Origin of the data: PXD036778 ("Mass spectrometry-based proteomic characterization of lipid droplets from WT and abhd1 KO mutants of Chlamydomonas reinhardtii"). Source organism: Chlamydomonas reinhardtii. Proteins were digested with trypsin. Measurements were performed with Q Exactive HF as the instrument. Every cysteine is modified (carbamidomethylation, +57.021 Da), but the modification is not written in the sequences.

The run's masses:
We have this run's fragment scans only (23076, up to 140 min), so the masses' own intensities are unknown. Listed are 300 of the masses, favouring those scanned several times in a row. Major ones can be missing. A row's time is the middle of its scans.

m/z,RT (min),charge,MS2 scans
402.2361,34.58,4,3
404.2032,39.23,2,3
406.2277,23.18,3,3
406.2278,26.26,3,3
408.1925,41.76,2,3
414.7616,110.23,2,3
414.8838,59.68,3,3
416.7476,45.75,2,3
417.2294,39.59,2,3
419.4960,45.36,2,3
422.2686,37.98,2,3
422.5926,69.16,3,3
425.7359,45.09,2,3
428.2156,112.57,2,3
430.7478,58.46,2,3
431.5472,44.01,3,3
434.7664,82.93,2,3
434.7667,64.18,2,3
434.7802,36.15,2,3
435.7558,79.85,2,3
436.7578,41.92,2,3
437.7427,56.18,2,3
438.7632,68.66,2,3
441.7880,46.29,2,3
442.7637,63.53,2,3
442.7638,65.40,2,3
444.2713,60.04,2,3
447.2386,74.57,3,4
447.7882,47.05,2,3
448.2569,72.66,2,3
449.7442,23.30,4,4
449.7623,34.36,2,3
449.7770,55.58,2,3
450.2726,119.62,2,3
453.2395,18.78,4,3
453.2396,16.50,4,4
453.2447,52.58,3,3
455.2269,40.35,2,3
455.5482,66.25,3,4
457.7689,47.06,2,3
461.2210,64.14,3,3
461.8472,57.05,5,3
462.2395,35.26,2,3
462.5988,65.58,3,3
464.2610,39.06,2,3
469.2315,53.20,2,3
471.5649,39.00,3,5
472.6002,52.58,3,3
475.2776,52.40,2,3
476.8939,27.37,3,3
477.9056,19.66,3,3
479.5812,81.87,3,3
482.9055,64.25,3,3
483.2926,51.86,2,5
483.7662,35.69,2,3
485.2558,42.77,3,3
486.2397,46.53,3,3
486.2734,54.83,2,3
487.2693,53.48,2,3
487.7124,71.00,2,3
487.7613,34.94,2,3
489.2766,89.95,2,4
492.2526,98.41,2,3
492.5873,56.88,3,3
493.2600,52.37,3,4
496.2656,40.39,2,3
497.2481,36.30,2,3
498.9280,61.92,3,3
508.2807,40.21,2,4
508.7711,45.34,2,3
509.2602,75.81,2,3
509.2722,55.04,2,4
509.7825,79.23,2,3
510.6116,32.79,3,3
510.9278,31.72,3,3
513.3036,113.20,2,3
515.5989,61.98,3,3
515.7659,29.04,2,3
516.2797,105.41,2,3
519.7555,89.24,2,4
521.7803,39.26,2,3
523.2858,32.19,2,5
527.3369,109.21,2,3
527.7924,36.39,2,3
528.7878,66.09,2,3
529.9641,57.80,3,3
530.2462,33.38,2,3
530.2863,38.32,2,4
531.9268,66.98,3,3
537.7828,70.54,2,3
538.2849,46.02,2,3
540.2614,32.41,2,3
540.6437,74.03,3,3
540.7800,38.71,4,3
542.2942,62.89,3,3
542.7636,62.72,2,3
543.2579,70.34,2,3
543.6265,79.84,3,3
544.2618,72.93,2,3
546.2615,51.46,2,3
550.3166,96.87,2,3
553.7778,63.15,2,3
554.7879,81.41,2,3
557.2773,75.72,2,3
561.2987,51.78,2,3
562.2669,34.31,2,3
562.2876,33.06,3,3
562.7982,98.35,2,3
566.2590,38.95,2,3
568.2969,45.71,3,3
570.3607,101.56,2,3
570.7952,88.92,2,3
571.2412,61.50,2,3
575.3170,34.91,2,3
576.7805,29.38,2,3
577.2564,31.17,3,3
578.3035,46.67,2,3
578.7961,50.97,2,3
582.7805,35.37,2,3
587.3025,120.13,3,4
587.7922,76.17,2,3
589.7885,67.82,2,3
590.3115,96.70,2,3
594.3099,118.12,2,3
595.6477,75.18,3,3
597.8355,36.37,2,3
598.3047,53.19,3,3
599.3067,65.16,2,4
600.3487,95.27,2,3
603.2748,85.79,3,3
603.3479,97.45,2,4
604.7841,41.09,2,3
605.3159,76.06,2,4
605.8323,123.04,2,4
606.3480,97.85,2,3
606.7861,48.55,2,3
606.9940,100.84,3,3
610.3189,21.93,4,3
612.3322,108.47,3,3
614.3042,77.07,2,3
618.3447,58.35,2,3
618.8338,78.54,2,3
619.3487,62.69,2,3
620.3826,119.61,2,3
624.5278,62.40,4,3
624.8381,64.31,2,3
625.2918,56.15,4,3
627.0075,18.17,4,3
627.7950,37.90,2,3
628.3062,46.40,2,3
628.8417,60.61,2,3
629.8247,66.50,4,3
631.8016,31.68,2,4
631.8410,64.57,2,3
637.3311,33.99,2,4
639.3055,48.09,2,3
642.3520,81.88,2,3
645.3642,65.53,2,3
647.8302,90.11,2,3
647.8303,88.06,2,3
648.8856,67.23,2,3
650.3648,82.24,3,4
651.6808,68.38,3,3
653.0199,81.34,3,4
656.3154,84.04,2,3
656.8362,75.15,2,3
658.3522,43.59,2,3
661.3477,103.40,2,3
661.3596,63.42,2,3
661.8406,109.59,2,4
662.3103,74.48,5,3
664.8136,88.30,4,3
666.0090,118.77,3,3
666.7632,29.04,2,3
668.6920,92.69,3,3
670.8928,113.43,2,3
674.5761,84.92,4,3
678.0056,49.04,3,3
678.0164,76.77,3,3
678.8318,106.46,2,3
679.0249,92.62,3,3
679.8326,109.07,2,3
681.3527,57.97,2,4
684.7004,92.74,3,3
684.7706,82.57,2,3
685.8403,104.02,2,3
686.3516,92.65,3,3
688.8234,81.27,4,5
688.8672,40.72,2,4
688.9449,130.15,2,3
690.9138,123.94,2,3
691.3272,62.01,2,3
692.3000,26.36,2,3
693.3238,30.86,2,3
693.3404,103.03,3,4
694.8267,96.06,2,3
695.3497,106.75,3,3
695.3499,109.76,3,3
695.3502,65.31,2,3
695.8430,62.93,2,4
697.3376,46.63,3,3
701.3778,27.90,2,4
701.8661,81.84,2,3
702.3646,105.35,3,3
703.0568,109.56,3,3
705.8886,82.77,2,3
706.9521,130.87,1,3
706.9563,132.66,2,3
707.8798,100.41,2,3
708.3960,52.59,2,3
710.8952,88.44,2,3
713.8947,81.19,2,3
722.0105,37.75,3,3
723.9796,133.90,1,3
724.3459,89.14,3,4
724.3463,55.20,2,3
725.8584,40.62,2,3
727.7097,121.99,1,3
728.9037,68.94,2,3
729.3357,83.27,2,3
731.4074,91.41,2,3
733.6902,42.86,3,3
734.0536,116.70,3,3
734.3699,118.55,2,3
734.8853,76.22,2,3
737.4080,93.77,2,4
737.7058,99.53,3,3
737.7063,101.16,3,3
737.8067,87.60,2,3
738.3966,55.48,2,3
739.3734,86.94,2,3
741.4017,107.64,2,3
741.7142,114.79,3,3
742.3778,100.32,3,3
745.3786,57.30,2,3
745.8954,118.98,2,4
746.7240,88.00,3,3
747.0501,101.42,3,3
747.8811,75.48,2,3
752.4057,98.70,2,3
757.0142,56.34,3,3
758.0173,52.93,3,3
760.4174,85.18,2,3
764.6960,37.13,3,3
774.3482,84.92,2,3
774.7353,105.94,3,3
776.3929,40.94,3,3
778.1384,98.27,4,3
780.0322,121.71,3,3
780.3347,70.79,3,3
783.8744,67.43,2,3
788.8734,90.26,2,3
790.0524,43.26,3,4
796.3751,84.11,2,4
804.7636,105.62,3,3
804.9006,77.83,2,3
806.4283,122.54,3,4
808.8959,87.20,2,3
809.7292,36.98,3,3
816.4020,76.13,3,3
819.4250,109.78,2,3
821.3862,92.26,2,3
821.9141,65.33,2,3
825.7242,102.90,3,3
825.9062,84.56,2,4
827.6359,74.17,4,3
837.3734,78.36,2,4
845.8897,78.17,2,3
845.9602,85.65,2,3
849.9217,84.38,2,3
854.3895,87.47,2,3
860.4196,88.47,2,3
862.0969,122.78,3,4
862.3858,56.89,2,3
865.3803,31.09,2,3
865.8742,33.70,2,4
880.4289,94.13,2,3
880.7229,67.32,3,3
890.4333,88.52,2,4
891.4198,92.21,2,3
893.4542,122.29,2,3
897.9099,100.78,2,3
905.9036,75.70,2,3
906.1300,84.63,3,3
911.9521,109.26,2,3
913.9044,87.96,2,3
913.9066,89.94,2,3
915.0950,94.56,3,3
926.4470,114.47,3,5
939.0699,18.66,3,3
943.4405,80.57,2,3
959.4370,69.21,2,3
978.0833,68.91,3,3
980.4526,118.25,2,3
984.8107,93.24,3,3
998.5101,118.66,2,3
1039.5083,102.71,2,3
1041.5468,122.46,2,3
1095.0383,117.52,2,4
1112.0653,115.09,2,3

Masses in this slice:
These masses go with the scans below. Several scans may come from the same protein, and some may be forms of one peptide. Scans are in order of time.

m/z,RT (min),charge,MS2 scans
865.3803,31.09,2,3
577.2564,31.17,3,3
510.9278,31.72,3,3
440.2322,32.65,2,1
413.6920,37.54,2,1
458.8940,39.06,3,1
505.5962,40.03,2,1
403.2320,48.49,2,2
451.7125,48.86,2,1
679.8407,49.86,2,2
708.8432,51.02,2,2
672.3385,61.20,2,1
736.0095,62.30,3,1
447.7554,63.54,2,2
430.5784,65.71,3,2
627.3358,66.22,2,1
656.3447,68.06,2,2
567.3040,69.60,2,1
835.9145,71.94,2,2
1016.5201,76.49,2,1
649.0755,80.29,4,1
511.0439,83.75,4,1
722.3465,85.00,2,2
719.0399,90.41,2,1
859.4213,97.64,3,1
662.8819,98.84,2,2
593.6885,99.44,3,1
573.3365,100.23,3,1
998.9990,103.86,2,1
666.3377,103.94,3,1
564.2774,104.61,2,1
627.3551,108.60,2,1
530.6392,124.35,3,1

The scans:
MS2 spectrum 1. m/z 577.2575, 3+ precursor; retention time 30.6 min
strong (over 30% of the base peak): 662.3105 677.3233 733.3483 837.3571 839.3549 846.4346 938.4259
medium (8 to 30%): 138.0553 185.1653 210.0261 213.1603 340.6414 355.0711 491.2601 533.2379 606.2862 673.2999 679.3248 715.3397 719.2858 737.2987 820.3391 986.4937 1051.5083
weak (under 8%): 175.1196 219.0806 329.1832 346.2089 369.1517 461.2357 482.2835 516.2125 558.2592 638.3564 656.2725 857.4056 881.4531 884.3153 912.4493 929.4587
Interpretation: AMSLNM[Dioxidation]GM[Oxidation]LASNDQAK (confidence 30%); alternatively AM[Dioxidation]SLNMGM[Oxidation]LASNDQAK (confidence 10%); alternatively anything else (confidence 60%)
From: Mitochondrial substrate carrier protein (CHLRE_16g672650v5, A0A2K3CVN0), if the peptide is right
Peak assignments, assuming the first: 329.1832 is y3-NH3; 346.2089 is y3; 461.2357 is y4; 662.3105 is y6; 715.3397 is y7-H2O; 719.2858 is b7-H2O; 733.3483 is y7; 737.2987 is b7; 820.3391 is b8-CH4SO; 846.4346 is y8; 986.4937 is y10-CH4SO

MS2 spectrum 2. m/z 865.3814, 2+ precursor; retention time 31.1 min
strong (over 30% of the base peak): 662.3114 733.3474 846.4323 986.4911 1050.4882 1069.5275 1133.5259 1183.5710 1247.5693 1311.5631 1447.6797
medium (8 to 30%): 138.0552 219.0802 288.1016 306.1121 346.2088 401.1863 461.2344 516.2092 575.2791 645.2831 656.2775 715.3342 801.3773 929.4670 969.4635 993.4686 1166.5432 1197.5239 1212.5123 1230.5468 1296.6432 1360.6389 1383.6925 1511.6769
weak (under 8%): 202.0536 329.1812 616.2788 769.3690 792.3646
Interpretation: AM[Oxidation]SLNM[Dioxidation]GMLASNDQAK (confidence 55%); alternatively AM[Oxidation]SLNMGM[Dioxidation]LASNDQAK (confidence 35%)
From: Mitochondrial substrate carrier protein (CHLRE_16g672650v5, A0A2K3CVN0)
Peak assignments, assuming the first: 219.0802 is b2; 288.1016 is b3-H2O; 306.1121 is b3; 329.1812 is y3-NH3; 346.2088 is y3; 401.1863 is b4-H2O; 461.2344 is y4; 516.2092 is b5-NH3; 575.2791 is y5; 645.2831 is y6-NH3; 662.3114 is y6; 715.3342 is y7-H2O; 733.3474 is y7; 846.4323 is y8; 1197.5239 is y11; 1311.5631 is y12; 1511.6769 is y14

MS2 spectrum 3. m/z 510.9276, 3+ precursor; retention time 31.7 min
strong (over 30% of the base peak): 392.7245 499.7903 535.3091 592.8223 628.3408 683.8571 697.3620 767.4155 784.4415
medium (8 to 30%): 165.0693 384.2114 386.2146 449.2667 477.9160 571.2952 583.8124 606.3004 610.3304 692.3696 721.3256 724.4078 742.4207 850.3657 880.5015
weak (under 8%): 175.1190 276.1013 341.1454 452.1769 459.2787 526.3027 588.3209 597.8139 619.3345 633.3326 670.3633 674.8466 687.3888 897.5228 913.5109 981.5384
Interpretation: M[Oxidation]QADATLPVEQRR (confidence 99%)
From: Mitochondrial substrate carrier protein (CHLRE_16g672650v5, A0A2K3CVN0)
Peak assignments: 175.1190 is y1; 276.1013 is b2; 384.2114 is y6-NH3 2+; 392.7245 is y6 2+; 449.2667 is y7 2+; 459.2787 is y3; 499.7903 is y8 2+; 526.3027 is y9-H2O 2+; 535.3091 is y9 2+; 571.2952 is y4-NH3; 583.8124 is y10-H2O 2+; 588.3209 is y4; 592.8223 is y10 2+; 610.3304 is int PVEQR; 619.3345 is y11-H2O 2+; 628.3408 is y11 2+; 670.3633 is y5-NH3; 683.8571 is y12-NH3 2+; 687.3888 is y5; 692.3696 is y12 2+; 767.4155 is y6-NH3; 784.4415 is y6; 880.5015 is y7-NH3; 897.5228 is y7; 981.5384 is y8-NH3

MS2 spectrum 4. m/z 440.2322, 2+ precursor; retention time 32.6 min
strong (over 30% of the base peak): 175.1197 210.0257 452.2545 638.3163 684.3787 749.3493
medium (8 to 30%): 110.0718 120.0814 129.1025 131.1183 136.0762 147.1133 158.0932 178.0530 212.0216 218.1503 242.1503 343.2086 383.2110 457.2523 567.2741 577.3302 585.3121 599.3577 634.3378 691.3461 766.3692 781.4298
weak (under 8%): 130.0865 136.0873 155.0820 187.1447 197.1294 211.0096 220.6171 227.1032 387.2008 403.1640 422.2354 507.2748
Interpretation: LQADSFAK (confidence 99%)
From: Uncharacterized protein (CHLRE_04g223300v5, A8IT08)
Peak assignments: 120.0814 is F immonium; 129.1025 is y1-H2O; 130.0865 is y1-NH3; 147.1133 is y1; 218.1503 is y2; 242.1503 is b2; 452.2545 is y4; 567.2741 is y5; 638.3163 is y6; 749.3493 is y7-NH3; 766.3692 is y7

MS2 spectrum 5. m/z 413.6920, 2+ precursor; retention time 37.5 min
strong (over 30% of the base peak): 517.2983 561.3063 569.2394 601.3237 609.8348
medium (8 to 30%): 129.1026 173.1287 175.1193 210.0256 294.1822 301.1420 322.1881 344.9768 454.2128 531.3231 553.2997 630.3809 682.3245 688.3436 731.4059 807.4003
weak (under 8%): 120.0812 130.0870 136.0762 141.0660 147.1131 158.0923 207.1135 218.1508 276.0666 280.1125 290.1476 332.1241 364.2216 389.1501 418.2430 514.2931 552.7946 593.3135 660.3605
Interpretation: GSLDCFK (confidence 99%)
From: Uncharacterized protein (CHLRE_04g223300v5, A8IT08)
Peak assignments: 120.0812 is F immonium; 129.1026 is y1-H2O; 130.0870 is y1-NH3; 147.1131 is y1; 294.1822 is y2; 389.1501 is int LDC; 454.2128 is y3; 569.2394 is y4; 682.3245 is y5

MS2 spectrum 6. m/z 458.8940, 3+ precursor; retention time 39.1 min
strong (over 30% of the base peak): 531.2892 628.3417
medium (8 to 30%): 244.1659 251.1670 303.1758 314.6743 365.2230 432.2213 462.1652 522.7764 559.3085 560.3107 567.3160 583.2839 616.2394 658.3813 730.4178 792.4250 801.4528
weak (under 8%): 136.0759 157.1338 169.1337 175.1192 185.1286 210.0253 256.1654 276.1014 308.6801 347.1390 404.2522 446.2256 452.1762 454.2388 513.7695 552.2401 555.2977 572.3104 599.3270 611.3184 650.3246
Against scan 3, this peptide measures about 156.10 Da lighter. Recurring here: that scan's b2 and y1. Shifted by that mass, divided by the ion's charge: that scan's y3 to 303.1758 (y2 here), y4 to 432.2213 (y3 here), y5 to 531.2892 (y4 here), y6 to 628.3417 (y5 here), y6 2+ to 314.6743 (y5 2+ here).
Interpretation: M[Oxidation]QADATLPVEQR (confidence 99%)
From: Mitochondrial substrate carrier protein (CHLRE_16g672650v5, A0A2K3CVN0)
Peak assignments: 175.1192 is y1; 276.1014 is b2; 303.1758 is y2; 314.6743 is y5 2+; 347.1390 is b3; 432.2213 is y3; 462.1652 is b4; 531.2892 is y4; 611.3184 is y5-NH3; 616.2394 is b6-H2O; 628.3417 is y5

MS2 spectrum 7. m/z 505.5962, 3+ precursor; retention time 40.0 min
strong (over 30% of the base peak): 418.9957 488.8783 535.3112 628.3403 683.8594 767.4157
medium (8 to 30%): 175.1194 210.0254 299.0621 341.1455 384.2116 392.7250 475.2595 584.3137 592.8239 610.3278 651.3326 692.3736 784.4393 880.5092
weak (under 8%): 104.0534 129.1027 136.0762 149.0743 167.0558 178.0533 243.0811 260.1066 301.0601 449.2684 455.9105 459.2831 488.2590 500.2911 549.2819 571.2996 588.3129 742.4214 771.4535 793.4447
Relative to scan 3, the neutral mass is about 15.99 Da lighter. The peaks in common include that scan's y3, y6, y6 2+, y7 2+, y9 2+, y10 2+, y11 2+ and y12 2+. Moved by the same mass: scan 3's b2 to 260.1066.
Interpretation: MQADATLPVEQRR (confidence 99%)
From: Mitochondrial substrate carrier protein (CHLRE_16g672650v5, A0A2K3CVN0)
Peak assignments: 104.0534 is M immonium; 175.1194 is y1; 243.0811 is b2-NH3; 260.1066 is b2; 384.2116 is y6-NH3 2+; 392.7250 is y6 2+; 449.2684 is y7 2+; 459.2831 is y3; 535.3112 is y9 2+; 571.2996 is y4-NH3; 584.3137 is y10-NH3 2+; 592.8239 is y10 2+; 610.3278 is int PVEQR; 628.3403 is y11 2+; 683.8594 is y12-NH3 2+; 692.3736 is y12 2+; 767.4157 is y6-NH3; 784.4393 is y6; 880.5092 is y7-NH3

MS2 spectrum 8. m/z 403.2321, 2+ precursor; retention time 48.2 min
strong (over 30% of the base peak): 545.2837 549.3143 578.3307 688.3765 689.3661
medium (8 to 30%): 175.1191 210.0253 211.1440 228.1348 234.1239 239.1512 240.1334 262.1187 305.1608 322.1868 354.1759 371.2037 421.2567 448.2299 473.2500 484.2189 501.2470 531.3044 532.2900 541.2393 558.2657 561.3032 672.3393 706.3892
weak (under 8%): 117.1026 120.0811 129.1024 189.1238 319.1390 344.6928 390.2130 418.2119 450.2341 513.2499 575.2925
Interpretation: VQKNFGL (confidence 98%)
From: Mitochondrial substrate carrier protein (CHLRE_16g672650v5, A0A2K3CVN0)
Peak assignments: 120.0811 is F immonium; 189.1238 is y2; 228.1348 is b2; 319.1390 is int NFG; 371.2037 is int QKN; 390.2130 is int KNF; 450.2341 is y4; 561.3032 is y5-NH3; 578.3307 is y5; 689.3661 is y6-NH3; 706.3892 is y6

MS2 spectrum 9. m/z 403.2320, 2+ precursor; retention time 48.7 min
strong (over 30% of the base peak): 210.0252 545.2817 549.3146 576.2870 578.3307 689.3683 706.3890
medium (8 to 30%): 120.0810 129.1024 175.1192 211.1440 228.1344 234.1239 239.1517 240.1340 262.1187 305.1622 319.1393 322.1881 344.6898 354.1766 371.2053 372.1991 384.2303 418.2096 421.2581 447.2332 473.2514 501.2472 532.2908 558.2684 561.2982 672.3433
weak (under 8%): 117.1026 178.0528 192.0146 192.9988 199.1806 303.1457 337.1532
Same precursor as scan 8. The peaks in common include scan 8's b2, y5 and y6.
Interpretation: VQKNFGL (confidence 85%); alternatively anything else (confidence 15%)
From: Mitochondrial substrate carrier protein (CHLRE_16g672650v5, A0A2K3CVN0)
Peak assignments: 120.0810 is F immonium; 228.1344 is b2; 319.1393 is int NFG; 371.2053 is int QKN; 447.2332 is int KNFG; 561.2982 is y5-NH3; 578.3307 is y5; 689.3683 is y6-NH3; 706.3890 is y6

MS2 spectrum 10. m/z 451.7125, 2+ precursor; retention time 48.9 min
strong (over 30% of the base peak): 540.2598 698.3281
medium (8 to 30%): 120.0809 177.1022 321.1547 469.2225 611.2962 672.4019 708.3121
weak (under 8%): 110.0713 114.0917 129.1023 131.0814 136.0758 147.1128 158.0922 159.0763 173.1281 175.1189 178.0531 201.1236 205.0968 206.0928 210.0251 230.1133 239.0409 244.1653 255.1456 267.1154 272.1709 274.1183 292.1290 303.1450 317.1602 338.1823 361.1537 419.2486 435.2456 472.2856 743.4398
Interpretation: GFSAAMYR (confidence 99%)
From: Uncharacterized protein (CHLRE_04g223300v5, A8IT08)
Peak assignments: 120.0809 is F immonium; 131.0814 is int SA-CO; 136.0758 is Y immonium; 158.0922 is y1-NH3; 159.0763 is int SA; 175.1189 is y1; 177.1022 is a2; 205.0968 is b2; 230.1133 is int SAA; 274.1183 is b3-H2O; 292.1290 is b3; 321.1547 is y2-NH3; 338.1823 is y2; 361.1537 is int SAAM; 469.2225 is y3; 540.2598 is y4; 611.2962 is y5; 698.3281 is y6

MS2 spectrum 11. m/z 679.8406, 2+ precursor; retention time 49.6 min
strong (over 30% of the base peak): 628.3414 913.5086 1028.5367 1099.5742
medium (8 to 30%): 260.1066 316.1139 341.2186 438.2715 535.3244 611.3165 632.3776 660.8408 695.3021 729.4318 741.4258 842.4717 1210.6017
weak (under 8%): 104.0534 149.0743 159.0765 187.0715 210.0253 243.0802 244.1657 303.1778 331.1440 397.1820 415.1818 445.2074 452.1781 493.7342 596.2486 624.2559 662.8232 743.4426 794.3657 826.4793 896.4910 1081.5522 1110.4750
Against scan 6, the neutral mass is about 15.99 Da lighter. Shared peaks include that scan's y2 and y5. Shifted by that mass: that scan's b2 to 260.1066, b3 to 331.1440.
Interpretation: MQADATLPVEQR (confidence 99%)
From: Mitochondrial substrate carrier protein (CHLRE_16g672650v5, A0A2K3CVN0)
Peak assignments: 104.0534 is M immonium; 159.0765 is int AD-CO; 187.0715 is int AD; 243.0802 is b2-NH3; 260.1066 is b2; 303.1778 is y2; 331.1440 is b3; 611.3165 is y5-NH3; 628.3414 is y5; 741.4258 is y6; 842.4717 is y7; 896.4910 is y8-NH3; 913.5086 is y8; 1028.5367 is y9; 1099.5742 is y10; 1210.6017 is y11-NH3

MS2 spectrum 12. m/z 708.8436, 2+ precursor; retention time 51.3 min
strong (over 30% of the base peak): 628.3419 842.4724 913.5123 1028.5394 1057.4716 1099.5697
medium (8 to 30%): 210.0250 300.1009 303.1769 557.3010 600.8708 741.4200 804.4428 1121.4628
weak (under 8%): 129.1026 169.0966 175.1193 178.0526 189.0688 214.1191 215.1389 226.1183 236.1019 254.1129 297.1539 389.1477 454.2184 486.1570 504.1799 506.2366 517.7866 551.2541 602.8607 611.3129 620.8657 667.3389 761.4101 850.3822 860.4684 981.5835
Compared with scan 6, this peptide measures about 42.01 Da heavier. The peaks in common include that scan's y1, y2 and y5. Shifted by that mass: that scan's b3 to 389.1477, b4 to 504.1799.
Interpretation: [Acetyl]-M[Oxidation]QADATLPVEQR (confidence 85%); alternatively anything else (confidence 15%)
From: Mitochondrial substrate carrier protein (CHLRE_16g672650v5, A0A2K3CVN0)
Peak assignments: 175.1193 is y1; 215.1389 is int TL; 254.1129 is b2-CH4SO; 300.1009 is b2-H2O; 303.1769 is y2; 389.1477 is b3; 504.1799 is b4; 611.3129 is y5-NH3; 628.3419 is y5; 741.4200 is y6; 842.4724 is y7; 913.5123 is y8; 1028.5394 is y9; 1099.5697 is y10

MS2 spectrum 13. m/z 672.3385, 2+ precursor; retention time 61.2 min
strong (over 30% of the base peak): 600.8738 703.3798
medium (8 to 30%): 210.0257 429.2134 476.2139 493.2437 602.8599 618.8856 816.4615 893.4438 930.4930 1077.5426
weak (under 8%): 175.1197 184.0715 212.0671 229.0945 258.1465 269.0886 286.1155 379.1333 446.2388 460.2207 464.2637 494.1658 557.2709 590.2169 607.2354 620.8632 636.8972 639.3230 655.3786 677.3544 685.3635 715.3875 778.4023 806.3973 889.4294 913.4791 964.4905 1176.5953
Interpretation: NNGQNLPLW[Dioxidation]QK (confidence 90%)
From: Mitochondrial substrate carrier protein (CHLRE_16g672650v5, A0A2K3CVN0)
Peak assignments: 212.0671 is b2-NH3; 229.0945 is b2; 258.1465 is y2-NH3; 269.0886 is b3-NH3; 286.1155 is b3; 429.2134 is int PLW[Dioxidation]; 460.2207 is int LW[Dioxidation]Q; 476.2139 is y3-NH3; 493.2437 is y3; 557.2709 is int PLW[Dioxidation]Q; 703.3798 is y5; 816.4615 is y6; 913.4791 is y7-NH3; 930.4930 is y7

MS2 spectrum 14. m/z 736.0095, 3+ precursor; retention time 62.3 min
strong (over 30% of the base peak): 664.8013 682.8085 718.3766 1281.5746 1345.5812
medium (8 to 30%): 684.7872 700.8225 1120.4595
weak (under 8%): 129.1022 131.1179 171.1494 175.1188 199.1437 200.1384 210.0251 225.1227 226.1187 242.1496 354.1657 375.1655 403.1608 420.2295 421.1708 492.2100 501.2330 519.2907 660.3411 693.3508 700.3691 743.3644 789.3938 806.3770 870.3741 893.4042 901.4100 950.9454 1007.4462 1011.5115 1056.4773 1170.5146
Interpretation: LQADSFAKPQYSSTM[Oxidation]DCLK (confidence 90%)
From: Uncharacterized protein (CHLRE_04g223300v5, A8IT08)
Peak assignments: 129.1022 is y1-H2O; 225.1227 is b2-NH3; 242.1496 is b2; 420.2295 is y3; 806.3770 is y7-CH4SO; 870.3741 is y7; 893.4042 is y8-CH4SO; 1056.4773 is y9-CH4SO; 1120.4595 is y9; 1281.5746 is y11-CH4SO; 1345.5812 is y11

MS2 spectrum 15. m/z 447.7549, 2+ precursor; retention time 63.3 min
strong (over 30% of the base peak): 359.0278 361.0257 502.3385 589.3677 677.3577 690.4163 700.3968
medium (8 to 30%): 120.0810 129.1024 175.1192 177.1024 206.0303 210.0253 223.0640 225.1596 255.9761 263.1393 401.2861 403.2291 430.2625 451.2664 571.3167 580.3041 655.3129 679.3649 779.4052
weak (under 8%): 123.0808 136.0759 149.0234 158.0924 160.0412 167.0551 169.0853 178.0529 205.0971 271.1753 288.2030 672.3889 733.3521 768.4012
Interpretation: GFTSTILR (confidence 99%)
From: Uncharacterized protein (CHLRE_04g223300v5, A8IT08)
Peak assignments: 120.0810 is F immonium; 158.0924 is y1-NH3; 175.1192 is y1; 177.1024 is a2; 205.0971 is b2; 271.1753 is y2-NH3; 288.2030 is y2; 401.2861 is y3; 502.3385 is y4; 589.3677 is y5; 690.4163 is y6

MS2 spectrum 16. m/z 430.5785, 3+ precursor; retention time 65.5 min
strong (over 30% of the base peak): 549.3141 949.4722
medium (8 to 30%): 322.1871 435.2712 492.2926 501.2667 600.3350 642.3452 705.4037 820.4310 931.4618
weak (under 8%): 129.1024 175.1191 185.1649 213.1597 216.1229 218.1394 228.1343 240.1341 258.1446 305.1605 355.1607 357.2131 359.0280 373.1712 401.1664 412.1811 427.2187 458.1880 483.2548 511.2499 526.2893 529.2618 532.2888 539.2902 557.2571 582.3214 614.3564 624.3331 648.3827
Interpretation: IVKEDGVGGLFR (confidence 99%)
From: Mitochondrial substrate carrier protein (CHLRE_16g672650v5, A0A2K3CVN0)
Peak assignments: 175.1191 is y1; 185.1649 is a2; 213.1597 is b2; 218.1394 is y3 2+; 228.1343 is int GGL; 240.1341 is int KE-H2O; 258.1446 is int KE; 305.1605 is y2-NH3; 322.1871 is y2; 355.1607 is int KED-H2O; 357.2131 is int VKE; 373.1712 is int KED; 401.1664 is int EDGV; 435.2712 is y3; 492.2926 is y4; 532.2888 is y5-NH3; 539.2902 is y10 2+; 549.3141 is y5; 624.3331 is b6-H2O; 642.3452 is b6; 648.3827 is y6; 705.4037 is y7; 820.4310 is y8; 931.4618 is y9-H2O; 949.4722 is y9

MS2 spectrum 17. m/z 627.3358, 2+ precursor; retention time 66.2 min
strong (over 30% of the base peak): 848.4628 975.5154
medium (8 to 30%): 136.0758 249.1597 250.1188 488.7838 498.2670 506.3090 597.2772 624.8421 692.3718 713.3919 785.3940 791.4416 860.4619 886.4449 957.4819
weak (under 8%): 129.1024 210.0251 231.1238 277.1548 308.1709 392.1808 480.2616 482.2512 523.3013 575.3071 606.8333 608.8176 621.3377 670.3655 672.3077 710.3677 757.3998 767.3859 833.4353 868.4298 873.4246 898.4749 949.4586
Interpretation: NYKGVADAFIR (confidence 99%)
From: Mitochondrial substrate carrier protein (CHLRE_16g672650v5, A0A2K3CVN0)
Peak assignments: 136.0758 is Y immonium; 250.1188 is a2; 488.7838 is y9 2+; 506.3090 is y4; 621.3377 is y5; 692.3718 is y6; 791.4416 is y7; 848.4628 is y8

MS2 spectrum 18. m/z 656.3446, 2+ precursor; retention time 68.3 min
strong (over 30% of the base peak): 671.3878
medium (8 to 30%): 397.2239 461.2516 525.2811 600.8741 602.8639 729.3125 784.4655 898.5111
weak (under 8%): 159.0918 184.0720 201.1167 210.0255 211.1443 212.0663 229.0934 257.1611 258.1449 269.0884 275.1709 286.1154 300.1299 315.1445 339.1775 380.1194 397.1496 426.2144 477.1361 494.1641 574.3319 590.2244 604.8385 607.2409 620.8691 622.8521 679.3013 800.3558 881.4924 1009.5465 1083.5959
Relative to scan 13, the neutral mass is about 31.99 Da lighter. The peaks in common include scan 13's b2 and b3. Moved by the same mass: that scan's y3 to 461.2516, y5 to 671.3878, y6 to 784.4655, y7 to 898.5111.
Interpretation: NNGQNLPLWQK (confidence 99%)
From: Mitochondrial substrate carrier protein (CHLRE_16g672650v5, A0A2K3CVN0)
Peak assignments: 159.0918 is W immonium; 211.1443 is int LP; 212.0663 is b2-NH3; 229.0934 is b2; 257.1611 is y2-H2O; 258.1449 is y2-NH3; 269.0884 is b3-NH3; 275.1709 is y2; 286.1154 is b3; 300.1299 is int NGQ; 315.1445 is int WQ; 397.1496 is b4-NH3; 397.2239 is int PLW; 461.2516 is y3; 525.2811 is int PLWQ; 574.3319 is y4; 671.3878 is y5; 784.4655 is y6; 881.4924 is y7-NH3; 898.5111 is y7; 1009.5465 is y8-NH3; 1083.5959 is y9

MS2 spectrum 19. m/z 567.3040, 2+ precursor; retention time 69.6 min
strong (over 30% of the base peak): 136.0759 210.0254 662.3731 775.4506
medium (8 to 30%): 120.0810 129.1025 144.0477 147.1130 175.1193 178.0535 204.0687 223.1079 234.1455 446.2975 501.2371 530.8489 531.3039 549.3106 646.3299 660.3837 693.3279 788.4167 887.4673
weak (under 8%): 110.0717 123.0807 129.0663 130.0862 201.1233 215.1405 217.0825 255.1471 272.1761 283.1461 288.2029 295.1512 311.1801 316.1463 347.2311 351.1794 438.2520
Interpretation: AGETLSEVLSK (confidence 99%)
From: LysM domain-containing protein (CHLRE_09g393765v5, A8J094)
Peak assignments: 129.0663 is b2; 129.1025 is y1-H2O; 130.0862 is y1-NH3; 147.1130 is y1; 234.1455 is y2; 347.2311 is y3; 446.2975 is y4; 662.3731 is y6; 775.4506 is y7

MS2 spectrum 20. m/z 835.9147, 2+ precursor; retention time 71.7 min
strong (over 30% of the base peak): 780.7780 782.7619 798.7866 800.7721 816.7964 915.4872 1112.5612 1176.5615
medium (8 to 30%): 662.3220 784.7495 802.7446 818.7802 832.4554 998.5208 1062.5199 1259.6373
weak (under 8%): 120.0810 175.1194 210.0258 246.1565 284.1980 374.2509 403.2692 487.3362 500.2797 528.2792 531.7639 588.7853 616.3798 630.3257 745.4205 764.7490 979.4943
Interpretation: LGIFNM[Oxidation]M[Oxidation]SEELKAR (confidence 90%)
From: Mitochondrial substrate carrier protein (CHLRE_16g672650v5, A0A2K3CVN0)
Peak assignments: 120.0810 is F immonium; 175.1194 is y1; 246.1565 is y2; 284.1980 is b3; 374.2509 is y3; 487.3362 is y4; 528.2792 is b5-NH3; 616.3798 is y5; 745.4205 is y6; 832.4554 is y7; 915.4872 is y8-CH4SO; 979.4943 is y8

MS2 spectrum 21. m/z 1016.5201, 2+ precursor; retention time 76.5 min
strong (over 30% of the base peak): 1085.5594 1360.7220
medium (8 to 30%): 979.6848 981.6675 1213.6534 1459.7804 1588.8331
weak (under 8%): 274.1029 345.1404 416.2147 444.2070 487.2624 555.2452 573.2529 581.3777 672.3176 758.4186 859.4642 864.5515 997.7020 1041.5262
Interpretation: unassigned

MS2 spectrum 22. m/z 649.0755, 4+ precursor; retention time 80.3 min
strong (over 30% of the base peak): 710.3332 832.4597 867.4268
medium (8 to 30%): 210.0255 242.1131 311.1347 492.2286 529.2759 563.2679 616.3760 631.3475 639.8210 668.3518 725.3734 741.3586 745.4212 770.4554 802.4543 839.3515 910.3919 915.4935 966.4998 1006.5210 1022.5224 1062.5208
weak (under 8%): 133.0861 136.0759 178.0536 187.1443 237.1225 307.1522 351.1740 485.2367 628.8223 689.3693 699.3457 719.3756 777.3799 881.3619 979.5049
Compared with scan 20, this peptide measures about 922.46 Da heavier. The peaks in common include that scan's y5, y6, y7 and y8.
Interpretation: QATYTTTRLGIFNM[Oxidation]M[Oxidation]SEELKAR (confidence 60%); alternatively anything else (confidence 40%)
From: Mitochondrial substrate carrier protein (CHLRE_16g672650v5, A0A2K3CVN0), if the peptide is right
Peak assignments: 136.0759 is Y immonium; 616.3760 is y5; 668.3518 is b12-H2O 2+; 725.3734 is b13-H2O 2+; 745.4212 is y6; 832.4597 is y7; 915.4935 is y8-CH4SO; 979.5049 is y8; 1062.5208 is y9-CH4SO

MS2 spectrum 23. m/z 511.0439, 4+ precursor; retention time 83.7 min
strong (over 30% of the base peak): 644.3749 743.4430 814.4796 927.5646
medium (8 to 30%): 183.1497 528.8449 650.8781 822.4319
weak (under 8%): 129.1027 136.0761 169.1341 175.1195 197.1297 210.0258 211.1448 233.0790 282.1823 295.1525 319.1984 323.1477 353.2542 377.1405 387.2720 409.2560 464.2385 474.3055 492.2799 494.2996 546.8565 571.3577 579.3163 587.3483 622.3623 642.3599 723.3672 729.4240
Interpretation: IVKEDGVGGLFRGAAPTVVR (confidence 90%)
From: Mitochondrial substrate carrier protein (CHLRE_16g672650v5, A0A2K3CVN0)
Peak assignments: 175.1195 is y1; 474.3055 is y4; 571.3577 is y5; 622.3623 is y12 2+; 642.3599 is y13-NH3 2+; 650.8781 is y13 2+

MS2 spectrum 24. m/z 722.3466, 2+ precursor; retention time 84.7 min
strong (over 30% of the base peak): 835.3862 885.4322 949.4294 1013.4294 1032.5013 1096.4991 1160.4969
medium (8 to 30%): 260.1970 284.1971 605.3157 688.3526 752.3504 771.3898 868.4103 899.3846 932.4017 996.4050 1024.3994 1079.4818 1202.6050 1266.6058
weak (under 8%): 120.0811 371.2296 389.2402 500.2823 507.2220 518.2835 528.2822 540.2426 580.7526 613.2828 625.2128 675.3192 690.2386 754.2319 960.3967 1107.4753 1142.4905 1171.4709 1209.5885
Compared with scan 20, the neutral mass is about 227.14 Da lighter. Recurring here: that scan's b3. Shifted by that mass: that scan's y4 to 260.1970 (y2 here), y5 to 389.2402 (y3 here), y6 to 518.2835 (y4 here), y7 to 605.3157 (y5 here), y8 to 752.3504 (y6 here).
Interpretation: LGIFNM[Oxidation]M[Oxidation]SEELK (confidence 99%)
From: Mitochondrial substrate carrier protein (CHLRE_16g672650v5, A0A2K3CVN0)
Peak assignments: 120.0811 is F immonium; 260.1970 is y2; 284.1971 is b3; 371.2296 is y3-H2O; 389.2402 is y3; 507.2220 is y8 2+; 518.2835 is y4; 528.2822 is b5-NH3; 580.7526 is y9 2+; 605.3157 is y5; 675.3192 is b6-NH3; 688.3526 is y6-CH4SO; 752.3504 is y6; 835.3862 is y7-CH4SO; 899.3846 is y7; 949.4294 is y8-CH4SO; 996.4050 is y8-NH3; 1013.4294 is y8; 1096.4991 is y9-CH4SO; 1142.4905 is y9-H2O; 1160.4969 is y9; 1209.5885 is y10-CH4SO; 1266.6058 is y11-CH4SO

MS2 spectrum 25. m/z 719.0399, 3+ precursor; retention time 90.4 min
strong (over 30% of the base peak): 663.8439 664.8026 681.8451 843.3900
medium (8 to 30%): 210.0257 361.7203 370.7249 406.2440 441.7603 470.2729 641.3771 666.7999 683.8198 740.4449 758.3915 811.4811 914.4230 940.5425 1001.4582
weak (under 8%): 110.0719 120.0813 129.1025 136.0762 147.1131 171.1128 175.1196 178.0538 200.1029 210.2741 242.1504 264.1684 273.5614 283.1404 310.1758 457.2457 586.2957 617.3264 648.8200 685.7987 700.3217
Interpretation: RAALAGTVAAGAAASAGAEEFYK as its M+2 isotope (confidence 99%)
From: Uncharacterized protein (CHLRE_04g223300v5, A8IT08)
Peak assignments: 120.0813 is F immonium; 129.1025 is y1-H2O; 136.0762 is Y immonium; 147.1131 is y1; 171.1128 is int VA; 200.1029 is int AAG; 242.1504 is int LAG; 310.1758 is y2; 361.7203 is b8-H2O 2+; 370.7249 is b8 2+; 406.2440 is b9 2+; 441.7603 is b10 2+; 457.2457 is y3; 470.2729 is b11 2+; 641.3771 is b7; 740.4449 is b8; 811.4811 is b9; 843.3900 is y7; 914.4230 is y8; 1001.4582 is y9

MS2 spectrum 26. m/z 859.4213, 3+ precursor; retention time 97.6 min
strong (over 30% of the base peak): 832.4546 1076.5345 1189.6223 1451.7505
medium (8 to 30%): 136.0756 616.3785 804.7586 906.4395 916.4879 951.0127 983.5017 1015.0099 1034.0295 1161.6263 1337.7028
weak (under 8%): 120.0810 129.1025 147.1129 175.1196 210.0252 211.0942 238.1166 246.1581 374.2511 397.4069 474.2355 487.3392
Compared with scan 20, this peptide measures about 905.43 Da heavier. The peaks in common include scan 20's y1, y2, y3, y4, y5 and y7. Shifted by that mass: scan 20's b3 to 1189.6223 (b11 here).
Interpretation: [Gln->pyro-Glu]-QATYTTTRLGIFNM[Oxidation]M[Oxidation]SEELKAR (confidence 90%)
From: Mitochondrial substrate carrier protein (CHLRE_16g672650v5, A0A2K3CVN0)
Peak assignments: 120.0810 is F immonium; 136.0756 is Y immonium; 175.1196 is y1; 246.1581 is y2; 374.2511 is y3; 487.3392 is y4; 616.3785 is y5; 832.4546 is y7; 906.4395 is b8; 1015.0099 is y17 2+; 1076.5345 is b10; 1161.6263 is a11; 1189.6223 is b11

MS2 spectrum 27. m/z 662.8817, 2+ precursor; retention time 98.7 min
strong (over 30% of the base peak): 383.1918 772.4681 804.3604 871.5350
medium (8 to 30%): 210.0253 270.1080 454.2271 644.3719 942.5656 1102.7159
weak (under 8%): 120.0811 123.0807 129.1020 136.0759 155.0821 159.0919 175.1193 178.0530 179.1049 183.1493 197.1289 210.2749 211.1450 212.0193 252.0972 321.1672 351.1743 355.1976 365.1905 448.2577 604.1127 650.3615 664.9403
Interpretation: [Formyl]-GSPLAVGAEIVRK (confidence 30%); alternatively GS[Formyl]PLAVGAEIVRK (confidence 5%); alternatively anything else (confidence 65%)
From: Mitochondrial substrate carrier protein (CHLRE_16g672650v5, A0A2K3CVN0), if the peptide is right
Peak assignments, assuming the first: 129.1020 is y1-H2O; 183.1493 is int PL-CO; 211.1450 is int PL; 252.0972 is b3-H2O; 270.1080 is b3; 355.1976 is a4; 383.1918 is b4; 454.2271 is b5; 772.4681 is y7; 871.5350 is y8; 942.5656 is y9

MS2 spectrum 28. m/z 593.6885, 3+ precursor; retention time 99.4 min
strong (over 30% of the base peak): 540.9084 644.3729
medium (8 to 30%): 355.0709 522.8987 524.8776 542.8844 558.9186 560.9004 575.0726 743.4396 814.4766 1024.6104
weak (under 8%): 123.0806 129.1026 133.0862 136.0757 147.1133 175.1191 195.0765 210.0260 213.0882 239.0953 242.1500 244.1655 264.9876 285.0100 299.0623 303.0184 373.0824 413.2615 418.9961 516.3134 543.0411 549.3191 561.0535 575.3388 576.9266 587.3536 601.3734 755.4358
Interpretation: IQLGAKGSPLAVGAEIVR (confidence 90%)
From: Mitochondrial substrate carrier protein (CHLRE_16g672650v5, A0A2K3CVN0)
Peak assignments: 175.1191 is y1; 242.1500 is b2; 516.3134 is y4; 587.3536 is y5; 644.3729 is y6; 743.4396 is y7; 755.4358 is b8; 814.4766 is y8; 1024.6104 is y10

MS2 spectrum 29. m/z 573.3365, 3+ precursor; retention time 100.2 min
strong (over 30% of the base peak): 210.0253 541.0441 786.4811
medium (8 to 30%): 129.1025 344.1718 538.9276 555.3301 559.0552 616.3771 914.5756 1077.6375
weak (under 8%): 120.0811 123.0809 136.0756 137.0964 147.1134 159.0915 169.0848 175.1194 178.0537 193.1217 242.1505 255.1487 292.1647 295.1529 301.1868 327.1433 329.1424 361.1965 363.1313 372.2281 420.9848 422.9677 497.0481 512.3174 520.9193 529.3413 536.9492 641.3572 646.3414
Interpretation: KDGVGALYKGLSAGLLR (confidence 90%)
From: Mitochondrial substrate carrier protein (CHLRE_16g672650v5, A0A2K3CVN0)
Peak assignments: 136.0756 is Y immonium; 175.1194 is y1; 242.1505 is int GAL; 292.1647 is int YK; 329.1424 is int DGVG; 512.3174 is y5-NH3; 529.3413 is y5; 616.3771 is y6; 641.3572 is b7; 786.4811 is y8; 914.5756 is y9; 1077.6375 is y10

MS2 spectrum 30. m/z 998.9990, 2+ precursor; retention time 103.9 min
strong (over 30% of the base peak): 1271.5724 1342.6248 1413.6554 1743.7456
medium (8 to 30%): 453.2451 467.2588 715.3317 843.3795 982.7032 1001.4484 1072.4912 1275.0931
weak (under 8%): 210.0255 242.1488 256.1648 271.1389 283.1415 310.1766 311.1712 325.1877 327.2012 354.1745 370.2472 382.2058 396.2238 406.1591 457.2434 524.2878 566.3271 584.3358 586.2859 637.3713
Interpretation: AALAGTVAAGAAASAGAEEFYK (confidence 99%)
From: Uncharacterized protein (CHLRE_04g223300v5, A8IT08)
Peak assignments: 242.1488 is int LAG; 256.1648 is b3; 271.1389 is int AAGA; 310.1766 is y2; 327.2012 is b4; 406.1591 is int EEF; 457.2434 is y3; 467.2588 is b6-H2O; 566.3271 is b7-H2O; 584.3358 is b7; 586.2859 is y4; 637.3713 is b8-H2O; 715.3317 is y5; 843.3795 is y7; 1001.4484 is y9; 1072.4912 is y10; 1271.5724 is y13; 1342.6248 is y14; 1413.6554 is y15

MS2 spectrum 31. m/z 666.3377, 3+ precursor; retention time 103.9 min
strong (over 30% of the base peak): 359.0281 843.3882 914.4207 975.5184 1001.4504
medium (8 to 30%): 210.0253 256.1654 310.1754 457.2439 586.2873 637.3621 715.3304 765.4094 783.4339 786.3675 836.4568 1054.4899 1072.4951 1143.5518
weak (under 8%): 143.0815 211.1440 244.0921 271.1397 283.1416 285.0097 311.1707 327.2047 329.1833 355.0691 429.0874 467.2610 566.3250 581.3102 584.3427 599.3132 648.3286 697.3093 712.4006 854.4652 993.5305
The same neutral mass as scan 30, in a different charge state and at about the same time. Recurring here: scan 30's b7, y2, y3, y4, y5, y7, y9 and y10.
Interpretation: AALAGTVAAGAAASAGAEEFYK (confidence 99%)
From: Uncharacterized protein (CHLRE_04g223300v5, A8IT08)
Peak assignments: 143.0815 is b2; 256.1654 is b3; 271.1397 is int AAGA; 310.1754 is y2; 327.2047 is b4; 329.1833 is int AGTV; 457.2439 is y3; 467.2610 is b6-H2O; 566.3250 is b7-H2O; 584.3427 is b7; 586.2873 is y4; 637.3621 is b8-H2O; 715.3304 is y5; 783.4339 is b10; 786.3675 is y6; 836.4568 is b11-H2O; 843.3882 is y7; 854.4652 is b11; 914.4207 is y8; 1001.4504 is y9; 1054.4899 is y10-H2O; 1072.4951 is y10

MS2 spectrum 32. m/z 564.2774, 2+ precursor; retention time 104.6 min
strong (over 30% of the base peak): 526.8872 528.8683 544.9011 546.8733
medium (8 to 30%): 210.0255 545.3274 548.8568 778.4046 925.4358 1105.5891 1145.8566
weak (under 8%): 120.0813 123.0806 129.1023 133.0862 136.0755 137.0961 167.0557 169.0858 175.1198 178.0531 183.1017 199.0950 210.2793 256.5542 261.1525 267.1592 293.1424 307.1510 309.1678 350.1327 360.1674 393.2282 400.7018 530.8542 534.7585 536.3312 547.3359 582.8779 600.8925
Interpretation: unassigned

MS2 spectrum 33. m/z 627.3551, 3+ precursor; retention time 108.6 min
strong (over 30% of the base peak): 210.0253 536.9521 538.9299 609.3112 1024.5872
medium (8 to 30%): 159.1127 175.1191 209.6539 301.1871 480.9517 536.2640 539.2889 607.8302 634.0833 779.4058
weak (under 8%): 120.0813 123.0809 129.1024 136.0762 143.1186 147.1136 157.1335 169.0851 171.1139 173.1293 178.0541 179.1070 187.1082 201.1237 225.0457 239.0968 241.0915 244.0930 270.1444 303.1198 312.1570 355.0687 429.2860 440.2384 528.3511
Interpretation: SVTVDQILGINPDVKPGK (confidence 90%)
From: LysM domain-containing protein (CHLRE_09g393765v5, A8J094)
Peak assignments: 129.1024 is y1-H2O; 147.1136 is y1; 159.1127 is a2; 187.1082 is b2; 270.1444 is b3-H2O; 301.1871 is y3; 429.2860 is y4; 528.3511 is y5; 1024.5872 is y10

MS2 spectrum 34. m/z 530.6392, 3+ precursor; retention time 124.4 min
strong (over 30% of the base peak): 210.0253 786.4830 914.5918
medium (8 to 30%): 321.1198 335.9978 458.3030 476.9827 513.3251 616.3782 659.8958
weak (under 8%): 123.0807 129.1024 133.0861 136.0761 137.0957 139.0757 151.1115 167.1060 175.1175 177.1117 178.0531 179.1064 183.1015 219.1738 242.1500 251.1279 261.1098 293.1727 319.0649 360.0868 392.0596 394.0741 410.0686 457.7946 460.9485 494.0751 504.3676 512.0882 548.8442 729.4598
Compared with scan 29, this peptide measures about 128.09 Da lighter. Recurring here: scan 29's y1, y6, y8 and y9.
Interpretation: DGVGALYKGLSAGLLR (confidence 90%)
From: Mitochondrial substrate carrier protein (CHLRE_16g672650v5, A0A2K3CVN0)
Peak assignments: 136.0761 is Y immonium; 175.1175 is y1; 242.1500 is int GAL; 457.7946 is y9 2+; 458.3030 is y4; 616.3782 is y6; 659.8958 is y13 2+; 729.4598 is y7; 786.4830 is y8; 914.5918 is y9

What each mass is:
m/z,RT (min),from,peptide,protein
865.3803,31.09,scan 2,AM[Oxidation]SLNM[Dioxidation]GMLASNDQAK (site uncertain),Mitochondrial substrate carrier protein (A0A2K3CVN0)
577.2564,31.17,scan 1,AMSLNM[Dioxidation]GM[Oxidation]LASNDQAK (only a guess),"Mitochondrial substrate carrier protein (A0A2K3CVN0), if the peptide is right"
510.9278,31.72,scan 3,M[Oxidation]QADATLPVEQRR,Mitochondrial substrate carrier protein (A0A2K3CVN0)
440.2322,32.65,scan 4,LQADSFAK,Uncharacterized protein (A8IT08)
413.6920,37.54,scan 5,GSLDCFK,Uncharacterized protein (A8IT08)
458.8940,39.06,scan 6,M[Oxidation]QADATLPVEQR,Mitochondrial substrate carrier protein (A0A2K3CVN0)
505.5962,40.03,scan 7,MQADATLPVEQRR,Mitochondrial substrate carrier protein (A0A2K3CVN0)
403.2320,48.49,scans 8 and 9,VQKNFGL,Mitochondrial substrate carrier protein (A0A2K3CVN0)
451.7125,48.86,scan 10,GFSAAMYR,Uncharacterized protein (A8IT08)
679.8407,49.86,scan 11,MQADATLPVEQR,Mitochondrial substrate carrier protein (A0A2K3CVN0)
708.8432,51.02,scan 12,[Acetyl]-M[Oxidation]QADATLPVEQR,Mitochondrial substrate carrier protein (A0A2K3CVN0)
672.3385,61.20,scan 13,NNGQNLPLW[Dioxidation]QK,Mitochondrial substrate carrier protein (A0A2K3CVN0)
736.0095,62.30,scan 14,LQADSFAKPQYSSTM[Oxidation]DCLK,Uncharacterized protein (A8IT08)
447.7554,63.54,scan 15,GFTSTILR,Uncharacterized protein (A8IT08)
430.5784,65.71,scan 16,IVKEDGVGGLFR,Mitochondrial substrate carrier protein (A0A2K3CVN0)
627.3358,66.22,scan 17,NYKGVADAFIR,Mitochondrial substrate carrier protein (A0A2K3CVN0)
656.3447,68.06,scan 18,NNGQNLPLWQK,Mitochondrial substrate carrier protein (A0A2K3CVN0)
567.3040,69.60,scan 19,AGETLSEVLSK,LysM domain-containing protein (A8J094)
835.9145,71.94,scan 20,LGIFNM[Oxidation]M[Oxidation]SEELKAR,Mitochondrial substrate carrier protein (A0A2K3CVN0)
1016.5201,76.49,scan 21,unknown,-
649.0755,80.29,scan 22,QATYTTTRLGIFNM[Oxidation]M[Oxidation]SEELKAR (uncertain),"Mitochondrial substrate carrier protein (A0A2K3CVN0), if the peptide is right"
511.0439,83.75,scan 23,IVKEDGVGGLFRGAAPTVVR,Mitochondrial substrate carrier protein (A0A2K3CVN0)
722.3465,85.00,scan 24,LGIFNM[Oxidation]M[Oxidation]SEELK,Mitochondrial substrate carrier protein (A0A2K3CVN0)
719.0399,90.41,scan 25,RAALAGTVAAGAAASAGAEEFYK as its M+2 isotope,Uncharacterized protein (A8IT08)
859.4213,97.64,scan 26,[Gln->pyro-Glu]-QATYTTTRLGIFNM[Oxidation]M[Oxidation]SEELKAR,Mitochondrial substrate carrier protein (A0A2K3CVN0)
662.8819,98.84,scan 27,[Formyl]-GSPLAVGAEIVRK (only a guess),"Mitochondrial substrate carrier protein (A0A2K3CVN0), if the peptide is right"
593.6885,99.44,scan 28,IQLGAKGSPLAVGAEIVR,Mitochondrial substrate carrier protein (A0A2K3CVN0)
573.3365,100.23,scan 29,KDGVGALYKGLSAGLLR,Mitochondrial substrate carrier protein (A0A2K3CVN0)
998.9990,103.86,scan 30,AALAGTVAAGAAASAGAEEFYK,Uncharacterized protein (A8IT08)
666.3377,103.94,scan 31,AALAGTVAAGAAASAGAEEFYK,Uncharacterized protein (A8IT08)
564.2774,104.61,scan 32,unknown,-
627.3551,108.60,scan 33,SVTVDQILGINPDVKPGK,LysM domain-containing protein (A8J094)
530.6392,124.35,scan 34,DGVGALYKGLSAGLLR,Mitochondrial substrate carrier protein (A0A2K3CVN0)

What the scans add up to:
- Scans 2, 3, 6, 7, 8, 9, 11, 12, 13, 16, 17, 18, 20, 23, 24, 26, 28, 29 and 34: 14 peptides of Mitochondrial substrate carrier protein (CHLRE_16g672650v5, A0A2K3CVN0). These scans cover residues 17-84, 109-168 and 269-275 of its 275 residues. Scans 1, 22 and 27 may belong here too.
- Scans 4, 5, 10, 14, 15, 25, 30 and 31: 7 peptides of Uncharacterized protein (CHLRE_04g223300v5, A8IT08). These scans cover residues 163-192, 206-213, 276-294 and 308-315 of its 358 residues.
- Scans 19 and 33: 2 peptides of LysM domain-containing protein (CHLRE_09g393765v5, A8J094). These scans cover residues 50-67 and 103-113 of its 202 residues.